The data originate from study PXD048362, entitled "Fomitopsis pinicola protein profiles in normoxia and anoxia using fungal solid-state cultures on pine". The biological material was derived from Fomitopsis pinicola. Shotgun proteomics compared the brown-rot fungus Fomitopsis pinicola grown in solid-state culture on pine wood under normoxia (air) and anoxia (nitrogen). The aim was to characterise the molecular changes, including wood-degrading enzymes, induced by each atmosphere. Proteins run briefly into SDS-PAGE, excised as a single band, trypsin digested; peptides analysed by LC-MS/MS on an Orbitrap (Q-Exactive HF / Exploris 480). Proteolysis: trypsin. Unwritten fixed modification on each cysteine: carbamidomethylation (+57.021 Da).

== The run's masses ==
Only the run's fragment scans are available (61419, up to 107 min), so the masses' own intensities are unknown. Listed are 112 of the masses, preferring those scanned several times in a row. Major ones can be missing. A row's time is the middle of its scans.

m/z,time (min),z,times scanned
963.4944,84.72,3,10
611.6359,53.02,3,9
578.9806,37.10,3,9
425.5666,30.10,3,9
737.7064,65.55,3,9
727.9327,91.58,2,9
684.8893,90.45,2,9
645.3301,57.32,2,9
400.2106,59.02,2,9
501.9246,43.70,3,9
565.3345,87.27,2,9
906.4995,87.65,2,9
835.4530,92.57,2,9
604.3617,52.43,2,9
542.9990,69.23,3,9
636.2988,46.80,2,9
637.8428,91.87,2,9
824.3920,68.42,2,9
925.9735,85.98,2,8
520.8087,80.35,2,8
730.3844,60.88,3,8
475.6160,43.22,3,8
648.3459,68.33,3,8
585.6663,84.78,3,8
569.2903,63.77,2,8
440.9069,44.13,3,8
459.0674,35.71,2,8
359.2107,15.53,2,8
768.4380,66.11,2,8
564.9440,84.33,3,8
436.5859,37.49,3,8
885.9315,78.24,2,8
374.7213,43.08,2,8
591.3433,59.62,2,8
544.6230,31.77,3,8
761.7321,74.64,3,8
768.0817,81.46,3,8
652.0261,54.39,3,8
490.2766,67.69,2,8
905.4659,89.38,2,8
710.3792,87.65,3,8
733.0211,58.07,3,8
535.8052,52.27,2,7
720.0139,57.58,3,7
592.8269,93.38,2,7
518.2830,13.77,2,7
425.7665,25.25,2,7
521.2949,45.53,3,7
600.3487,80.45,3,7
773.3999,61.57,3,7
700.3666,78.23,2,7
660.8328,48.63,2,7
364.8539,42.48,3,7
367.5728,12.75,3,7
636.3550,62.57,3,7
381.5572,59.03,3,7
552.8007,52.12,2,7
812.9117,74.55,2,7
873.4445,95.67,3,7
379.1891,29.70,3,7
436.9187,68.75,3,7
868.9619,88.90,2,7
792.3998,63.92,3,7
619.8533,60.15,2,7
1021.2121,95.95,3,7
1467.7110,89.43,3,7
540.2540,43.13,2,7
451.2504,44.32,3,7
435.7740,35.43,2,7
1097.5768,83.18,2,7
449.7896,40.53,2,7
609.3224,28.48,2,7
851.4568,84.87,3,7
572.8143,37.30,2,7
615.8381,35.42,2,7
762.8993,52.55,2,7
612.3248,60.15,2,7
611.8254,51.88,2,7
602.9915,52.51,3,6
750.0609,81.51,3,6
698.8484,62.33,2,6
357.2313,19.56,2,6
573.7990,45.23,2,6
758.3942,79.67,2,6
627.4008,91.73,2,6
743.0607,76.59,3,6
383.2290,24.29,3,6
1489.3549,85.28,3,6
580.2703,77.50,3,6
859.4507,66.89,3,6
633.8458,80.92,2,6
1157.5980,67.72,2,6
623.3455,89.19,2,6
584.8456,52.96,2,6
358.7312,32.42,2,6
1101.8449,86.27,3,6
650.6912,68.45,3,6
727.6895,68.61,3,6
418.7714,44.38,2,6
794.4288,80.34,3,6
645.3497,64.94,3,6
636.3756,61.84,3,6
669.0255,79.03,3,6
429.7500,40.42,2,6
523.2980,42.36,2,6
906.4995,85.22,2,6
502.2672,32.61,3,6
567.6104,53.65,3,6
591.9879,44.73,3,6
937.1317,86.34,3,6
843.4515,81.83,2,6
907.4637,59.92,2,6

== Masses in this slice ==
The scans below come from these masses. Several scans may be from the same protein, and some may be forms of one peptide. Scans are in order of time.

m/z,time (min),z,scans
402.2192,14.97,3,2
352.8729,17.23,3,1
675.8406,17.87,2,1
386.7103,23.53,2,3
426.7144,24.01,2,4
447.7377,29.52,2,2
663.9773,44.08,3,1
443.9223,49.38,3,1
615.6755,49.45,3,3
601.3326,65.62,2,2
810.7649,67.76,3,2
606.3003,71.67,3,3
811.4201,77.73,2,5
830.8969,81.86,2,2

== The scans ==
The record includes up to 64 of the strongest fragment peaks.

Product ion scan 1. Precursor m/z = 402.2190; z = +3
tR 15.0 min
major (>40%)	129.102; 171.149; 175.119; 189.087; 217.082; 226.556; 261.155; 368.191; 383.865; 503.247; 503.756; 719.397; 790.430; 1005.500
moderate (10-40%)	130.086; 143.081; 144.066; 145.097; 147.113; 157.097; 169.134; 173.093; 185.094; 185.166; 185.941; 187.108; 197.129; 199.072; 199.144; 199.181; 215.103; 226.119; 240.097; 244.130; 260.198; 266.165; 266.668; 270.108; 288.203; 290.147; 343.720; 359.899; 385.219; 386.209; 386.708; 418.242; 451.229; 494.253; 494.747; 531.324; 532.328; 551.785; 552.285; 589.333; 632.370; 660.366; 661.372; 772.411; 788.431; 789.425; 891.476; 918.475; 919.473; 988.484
Possible sequences:
1. VVDTASEDKLK (very strong)
Assigned peaks: 129.102 [y(1)-H2O], 130.086 [y(1)-NH3], 147.113 [y(1)], 171.149 [a(2)], 199.144 [b(2)], 260.198 [y(2)], 386.708 [y(7)-H2O²⁺], 494.747 [y(9)-H2O²⁺], 503.756 [y(9)²⁺], 632.370 [y(5)], 719.397 [y(6)], 772.411 [y(7)-H2O], 790.430 [y(7)], 891.476 [y(8)], 988.484 [y(9)-H2O]
Further peaks fit a co-eluting peptide: VPSEQEIKDR, charge 3, m/z 400.88; its peaks: 175.119 [y(1)], 197.129 [b(2)], 290.147 [y(2)], 418.242 [y(3)], 531.324 [y(4)], 660.366 [y(5)], 788.431 [y(6)]

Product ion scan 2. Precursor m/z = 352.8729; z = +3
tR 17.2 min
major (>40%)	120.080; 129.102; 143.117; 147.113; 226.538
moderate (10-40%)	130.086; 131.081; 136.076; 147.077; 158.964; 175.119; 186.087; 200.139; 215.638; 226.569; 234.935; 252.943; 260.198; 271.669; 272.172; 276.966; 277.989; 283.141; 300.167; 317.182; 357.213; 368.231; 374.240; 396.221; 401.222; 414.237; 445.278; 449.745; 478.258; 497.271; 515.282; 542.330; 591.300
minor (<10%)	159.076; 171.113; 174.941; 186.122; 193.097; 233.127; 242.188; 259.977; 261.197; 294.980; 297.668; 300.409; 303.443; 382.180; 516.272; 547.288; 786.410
Possible sequences:
1. GLKDTPANIK (very strong)
Assigned peaks: 129.102 [y(1)-H2O], 130.086 [y(1)-NH3], 143.117 [a(2)], 147.113 [y(1)], 171.113 [b(2)], 242.188 [y(2)-H2O], 260.198 [y(2)], 271.669 [y(5)²⁺], 283.141 [int. PAN], 297.668 [b(6)-H2O²⁺], 357.213 [y(3)-NH3], 374.240 [y(3)], 396.221 [b(4)-H2O], 414.237 [b(4)], 445.278 [y(4)], 497.271 [b(5)-H2O], 515.282 [b(5)], 542.330 [y(5)]

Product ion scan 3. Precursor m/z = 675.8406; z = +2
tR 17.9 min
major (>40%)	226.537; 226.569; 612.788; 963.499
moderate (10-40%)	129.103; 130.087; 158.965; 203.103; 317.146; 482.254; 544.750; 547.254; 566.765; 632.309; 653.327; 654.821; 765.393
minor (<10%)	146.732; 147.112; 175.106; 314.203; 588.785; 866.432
Possible sequences:
1. TTNAPTSTTESIK (very strong)
Assigned peaks: 129.103 [y(1)-H2O], 130.087 [y(1)-NH3], 147.112 [y(1)], 175.106 [a(2)], 203.103 [b(2)], 317.146 [b(3)], 482.254 [y(9)²⁺], 765.393 [y(7)], 866.432 [y(8)], 963.499 [y(9)]

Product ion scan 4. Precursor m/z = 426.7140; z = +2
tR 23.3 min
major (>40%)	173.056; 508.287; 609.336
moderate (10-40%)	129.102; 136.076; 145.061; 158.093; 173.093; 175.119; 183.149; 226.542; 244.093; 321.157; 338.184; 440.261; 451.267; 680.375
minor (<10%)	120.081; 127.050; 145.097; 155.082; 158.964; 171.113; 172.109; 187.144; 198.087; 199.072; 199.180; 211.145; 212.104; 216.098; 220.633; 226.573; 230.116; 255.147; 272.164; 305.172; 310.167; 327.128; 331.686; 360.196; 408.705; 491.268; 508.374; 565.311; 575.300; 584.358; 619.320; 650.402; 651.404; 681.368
Possible sequences:
1. DGATGLYR (very strong)
Assigned peaks: 136.076 [Y immonium], 145.061 [a(2)], 145.097 [int. AT-CO], 155.082 [int. AT-H2O], 158.093 [y(1)-NH3], 171.113 [int. GL], 173.056 [b(2)], 173.093 [int. AT], 175.119 [y(1)], 212.104 [int. GAT-H2O], 216.098 [a(3)], 230.116 [int. GAT], 244.093 [b(3)], 305.172 [y(5)²⁺], 321.157 [y(2)-NH3], 327.128 [b(4)-H2O], 331.686 [y(6)-H2O²⁺], 338.184 [y(2)], 360.196 [y(7)-H2O²⁺], 451.267 [y(3)], 508.287 [y(4)], 609.336 [y(5)], 680.375 [y(6)]

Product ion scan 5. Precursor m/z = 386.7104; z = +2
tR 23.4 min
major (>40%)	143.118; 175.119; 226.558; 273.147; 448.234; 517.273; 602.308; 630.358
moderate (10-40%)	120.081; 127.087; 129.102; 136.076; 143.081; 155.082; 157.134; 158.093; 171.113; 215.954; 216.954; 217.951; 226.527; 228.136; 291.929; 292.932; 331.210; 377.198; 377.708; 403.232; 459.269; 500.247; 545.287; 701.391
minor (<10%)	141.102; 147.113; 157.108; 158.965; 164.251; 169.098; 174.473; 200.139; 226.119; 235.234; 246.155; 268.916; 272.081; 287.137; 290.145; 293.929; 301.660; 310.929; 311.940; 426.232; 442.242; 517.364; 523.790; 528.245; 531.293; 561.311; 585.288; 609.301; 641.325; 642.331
Possible sequences:
1. GLGPAMAR (strong)
Assigned peaks: 127.087 [int. GP-CO], 141.102 [int. PA-CO], 143.118 [a(2)], 155.082 [int. GP], 157.108 [y(1)-H2O], 158.093 [y(1)-NH3], 169.098 [int. PA], 171.113 [b(2)], 175.119 [y(1)], 200.139 [a(3)], 226.119 [int. GPA], 228.136 [b(3)], 246.155 [y(2)], 273.147 [y(5)²⁺], 301.660 [y(6)²⁺], 377.198 [y(3)], 377.708 [prec-H2O²⁺], 448.234 [y(4)], 545.287 [y(5)], 585.288 [y(6)-NH3], 602.308 [y(6)]

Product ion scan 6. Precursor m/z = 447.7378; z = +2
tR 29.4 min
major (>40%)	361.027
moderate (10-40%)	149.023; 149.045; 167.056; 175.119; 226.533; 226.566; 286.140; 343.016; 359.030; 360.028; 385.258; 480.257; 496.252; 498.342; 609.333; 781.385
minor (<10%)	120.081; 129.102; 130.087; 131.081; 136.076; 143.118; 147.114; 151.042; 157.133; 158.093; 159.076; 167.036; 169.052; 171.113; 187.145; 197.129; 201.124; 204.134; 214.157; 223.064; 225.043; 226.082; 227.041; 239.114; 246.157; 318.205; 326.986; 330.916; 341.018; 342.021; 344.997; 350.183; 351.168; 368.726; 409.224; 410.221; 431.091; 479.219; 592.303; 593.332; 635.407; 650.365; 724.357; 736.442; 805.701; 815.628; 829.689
Possible sequences:
1. LGDISYAR (very strong)
Assigned peaks: 136.076 [Y immonium], 143.118 [a(2)], 158.093 [y(1)-NH3], 171.113 [b(2)], 175.119 [y(1)], 246.157 [y(2)], 286.140 [b(3)], 409.224 [y(3)], 479.219 [y(4)-NH3], 496.252 [y(4)], 592.303 [y(5)-NH3], 609.333 [y(5)], 724.357 [y(6)], 781.385 [y(7)]

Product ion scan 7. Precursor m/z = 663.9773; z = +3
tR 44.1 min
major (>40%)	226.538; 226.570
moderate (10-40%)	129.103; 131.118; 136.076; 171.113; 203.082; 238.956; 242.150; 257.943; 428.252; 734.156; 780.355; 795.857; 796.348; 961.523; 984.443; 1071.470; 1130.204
Possible sequences:
1. IQSAPTGTYSGFMDCARK (strong)
Assigned peaks: 129.103 [y(1)-H2O], 136.076 [Y immonium], 242.150 [b(2)], 780.355 [y(6)], 795.857 [y(14)²⁺], 984.443 [y(8)], 1071.470 [y(9)]

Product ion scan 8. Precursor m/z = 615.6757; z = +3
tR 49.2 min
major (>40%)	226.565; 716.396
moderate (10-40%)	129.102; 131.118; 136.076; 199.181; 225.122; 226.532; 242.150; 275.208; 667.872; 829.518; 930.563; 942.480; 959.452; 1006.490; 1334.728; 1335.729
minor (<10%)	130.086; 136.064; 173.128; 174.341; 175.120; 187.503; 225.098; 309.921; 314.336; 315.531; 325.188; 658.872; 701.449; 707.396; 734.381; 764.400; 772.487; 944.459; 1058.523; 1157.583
Possible sequences:
1. LQTAPPGSYTGALDVVKK (strong)
Assigned peaks: 129.102 [y(1)-H2O], 130.086 [y(1)-NH3], 136.076 [Y immonium], 225.122 [b(2)-NH3], 242.150 [b(2)], 275.208 [y(2)], 325.188 [b(3)-H2O], 658.872 [y(13)-H2O²⁺], 667.872 [y(13)²⁺], 701.449 [y(6)], 707.396 [y(14)-H2O²⁺], 716.396 [y(14)²⁺], 734.381 [b(8)-H2O], 772.487 [y(7)], 829.518 [y(8)], 930.563 [y(9)], 1334.728 [y(13)], 1335.729 [y(13) isotope]

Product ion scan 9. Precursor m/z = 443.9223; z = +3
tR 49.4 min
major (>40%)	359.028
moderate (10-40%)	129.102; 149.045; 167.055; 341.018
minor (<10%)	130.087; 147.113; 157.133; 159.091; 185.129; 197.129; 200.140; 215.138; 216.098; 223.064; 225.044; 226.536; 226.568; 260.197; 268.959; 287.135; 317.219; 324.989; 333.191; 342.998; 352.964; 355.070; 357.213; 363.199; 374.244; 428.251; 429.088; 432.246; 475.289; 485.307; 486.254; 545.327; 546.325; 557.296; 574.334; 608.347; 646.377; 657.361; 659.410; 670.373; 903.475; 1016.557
Possible sequences:
1. KTIAADGVGALWK (strong)
Assigned peaks: 129.102 [y(1)-H2O], 130.087 [y(1)-NH3], 147.113 [y(1)], 159.091 [W immonium], 333.191 [y(2)], 485.307 [b(5)], 574.334 [y(5)], 657.361 [b(7)]
Further peaks fit a co-eluting peptide: LAKLDELATNLK, charge 3, m/z 443.60; its peaks: 185.129 [b(2)], 260.197 [y(2)], 475.289 [y(4)], 546.325 [y(5)], 659.410 [y(6)], 670.373 [b(6)], 903.475 [y(8)], 1016.557 [y(9)]

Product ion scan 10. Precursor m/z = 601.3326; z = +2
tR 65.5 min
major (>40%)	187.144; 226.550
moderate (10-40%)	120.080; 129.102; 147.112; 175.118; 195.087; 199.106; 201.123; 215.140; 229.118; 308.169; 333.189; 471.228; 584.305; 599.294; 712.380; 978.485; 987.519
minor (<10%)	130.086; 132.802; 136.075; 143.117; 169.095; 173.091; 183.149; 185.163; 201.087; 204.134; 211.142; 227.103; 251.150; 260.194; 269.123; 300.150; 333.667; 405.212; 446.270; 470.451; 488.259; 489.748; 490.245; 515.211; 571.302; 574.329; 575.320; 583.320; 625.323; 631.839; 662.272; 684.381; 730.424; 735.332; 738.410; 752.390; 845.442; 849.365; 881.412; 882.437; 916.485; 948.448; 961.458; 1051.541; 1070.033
Compared with scan 9, the neutral mass is about 128.09 Da lighter. Recurring here: that scan's y(1), y(2) and y(5).
Possible sequences:
1. TIAADGVGALWK (very strong)
Assigned peaks: 129.102 [y(1)-H2O], 130.086 [y(1)-NH3], 147.112 [y(1)], 187.144 [a(2)], 215.140 [b(2)], 333.189 [y(2)], 446.270 [y(3)], 574.329 [y(5)], 730.424 [y(7)], 845.442 [y(8)], 916.485 [y(9)], 987.519 [y(10)]
Further peaks fit a co-eluting peptide: GHIYQLLPESSNFIGK, charge 3, m/z 601.65; its peaks: 195.087 [b(2)], 204.134 [y(2)], 308.169 [b(3)], 471.228 [b(4)], 599.294 [b(5)], 752.390 [y(7)], 978.485 [y(9)]

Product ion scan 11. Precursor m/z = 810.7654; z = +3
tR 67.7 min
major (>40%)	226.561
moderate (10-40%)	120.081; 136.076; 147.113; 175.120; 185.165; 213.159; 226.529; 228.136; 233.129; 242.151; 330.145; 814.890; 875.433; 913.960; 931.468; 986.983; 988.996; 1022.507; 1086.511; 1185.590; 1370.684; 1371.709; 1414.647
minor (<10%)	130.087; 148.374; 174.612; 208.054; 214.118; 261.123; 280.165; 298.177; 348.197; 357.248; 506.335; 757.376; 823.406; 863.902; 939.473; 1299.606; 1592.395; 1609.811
Possible sequences:
1. VLLQVQGQGHGGTQYTGVFDVVK (strong)
Assigned peaks: 120.081 [F immonium], 130.087 [y(1)-NH3], 136.076 [Y immonium], 147.113 [y(1)], 185.165 [a(2)], 213.159 [b(2)], 875.433 [y(17)²⁺], 988.996 [y(19)²⁺], 1370.684 [y(13)]

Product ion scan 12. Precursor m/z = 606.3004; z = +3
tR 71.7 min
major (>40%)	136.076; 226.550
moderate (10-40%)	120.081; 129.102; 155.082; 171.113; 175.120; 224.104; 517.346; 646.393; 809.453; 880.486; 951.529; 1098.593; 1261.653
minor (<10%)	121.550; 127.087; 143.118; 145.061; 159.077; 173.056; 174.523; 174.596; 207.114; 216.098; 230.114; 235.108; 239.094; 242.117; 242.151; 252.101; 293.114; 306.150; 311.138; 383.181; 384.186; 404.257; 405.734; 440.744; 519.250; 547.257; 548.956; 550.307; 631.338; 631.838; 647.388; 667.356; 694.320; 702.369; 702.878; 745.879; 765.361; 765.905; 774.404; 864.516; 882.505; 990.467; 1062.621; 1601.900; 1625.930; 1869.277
Possible sequences:
1. DGPGSAAYFAAYELTKR (very strong)
Assigned peaks: 120.081 [F immonium], 127.087 [int. GP-CO], 136.076 [Y immonium], 145.061 [a(2)], 155.082 [int. GP], 159.077 [int. SA], 173.056 [b(2)], 175.120 [y(1)], 207.114 [int. AY-CO], 216.098 [int. GSA], 230.114 [int. SAA], 235.108 [int. AY], 242.117 [a(3)], 252.101 [b(3)-H2O], 293.114 [int. YE], 311.138 [int. YF], 384.186 [int. PGSAA], 404.257 [y(3)], 440.744 [y(7)²⁺], 517.346 [y(4)], 548.956 [y(15)³⁺], 631.338 [y(10)²⁺], 631.838 [y(10)²⁺ isotope], 646.393 [y(5)], 702.369 [y(12)²⁺], 745.879 [y(13)²⁺], 774.404 [y(14)²⁺], 809.453 [y(6)], 880.486 [y(7)], 951.529 [y(8)], 1098.593 [y(9)], 1261.653 [y(10)]

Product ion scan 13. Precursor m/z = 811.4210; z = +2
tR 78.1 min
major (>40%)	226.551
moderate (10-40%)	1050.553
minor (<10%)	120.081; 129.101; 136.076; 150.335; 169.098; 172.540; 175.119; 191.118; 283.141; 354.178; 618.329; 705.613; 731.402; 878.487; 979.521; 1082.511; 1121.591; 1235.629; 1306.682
Possible sequences:
1. AFPANAATFLGVEASR (very strong)
Assigned peaks: 120.081 [F immonium], 175.119 [y(1)], 191.118 [a(2)], 283.141 [int. PAN], 354.178 [int. PANA], 618.329 [y(6)], 731.402 [y(7)], 878.487 [y(8)], 979.521 [y(9)], 1050.553 [y(10)], 1121.591 [y(11)], 1235.629 [y(12)], 1306.682 [y(13)]

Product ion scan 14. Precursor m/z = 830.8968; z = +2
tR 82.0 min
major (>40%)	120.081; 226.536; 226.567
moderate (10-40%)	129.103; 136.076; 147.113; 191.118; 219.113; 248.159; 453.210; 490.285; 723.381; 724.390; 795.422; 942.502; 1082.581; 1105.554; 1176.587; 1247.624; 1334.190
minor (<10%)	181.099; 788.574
Relative to scan 12, the neutral mass is about 156.10 Da lighter. Moved by the same mass: that scan's y(3) to 248.159 (y(2) here), y(5) to 490.285 (y(4) here), y(7) to 724.390 (y(6) here), y(8) to 795.422 (y(7) here), y(10) to 1105.554 (y(9) here).
Possible sequences:
1. DGPGSAAYFAAYELTK (very strong)
Assigned peaks: 120.081 [F immonium], 129.103 [y(1)-H2O], 136.076 [Y immonium], 147.113 [y(1)], 191.118 [int. FA-CO], 219.113 [int. FA], 248.159 [y(2)], 453.210 [int. AAYF], 490.285 [y(4)], 724.390 [y(6)], 795.422 [y(7)], 1105.554 [y(9)], 1176.587 [y(10)], 1247.624 [y(11)]

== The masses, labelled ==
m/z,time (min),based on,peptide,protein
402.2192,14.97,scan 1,VVDTASEDKLK,Flavin reductase like domain-containing protein (S8E783)
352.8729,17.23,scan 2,GLKDTPANIK,Flavin reductase like domain-containing protein (S8E783)
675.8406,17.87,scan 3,TTNAPTSTTESIK,Mitochondrial carrier (S8EFP6)
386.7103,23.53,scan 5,GLGPAMAR,Mitochondrial carrier (S8EFP6)
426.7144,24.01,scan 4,DGATGLYR,Mitochondrial carrier (S8EFP6)
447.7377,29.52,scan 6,LGDISYAR,Flavin reductase like domain-containing protein (S8E783)
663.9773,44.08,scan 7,IQSAPTGTYSGFMDCARK,Mitochondrial carrier (S8EFP6)
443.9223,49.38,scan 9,KTIAADGVGALWK,Mitochondrial carrier (S8EFP6)
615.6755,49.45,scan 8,LQTAPPGSYTGALDVVKK,Mitochondrial carrier (S8EFP6)
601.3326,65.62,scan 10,TIAADGVGALWK,Mitochondrial carrier (S8EFP6)
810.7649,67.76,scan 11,VLLQVQGQGHGGTQYTGVFDVVK,Mitochondrial carrier (S8EFP6)
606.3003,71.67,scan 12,DGPGSAAYFAAYELTKR,Mitochondrial carrier (S8EFP6)
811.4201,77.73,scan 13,AFPANAATFLGVEASR,Mitochondrial carrier (S8EFP6)
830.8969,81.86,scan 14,DGPGSAAYFAAYELTK,Mitochondrial carrier (S8EFP6)

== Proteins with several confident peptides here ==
- Scans 1, 2 and 6: 3 peptides of Flavin reductase like domain-containing protein (FOMPIDRAFT_1036692, S8E783, Fomitopsis schrenkii). These scans cover residues 49-59, 111-120 and 231-238 of its 264 residues.
- Scans 3, 4, 5, 7, 8, 9, 10, 11, 12, 13 and 14: 11 peptides of Mitochondrial carrier (FOMPIDRAFT_1022073, S8EFP6, Fomitopsis schrenkii). These scans cover residues 12-24, 50-67, 72-79, 146-168, 190-206 and 248-301 of its 308 residues.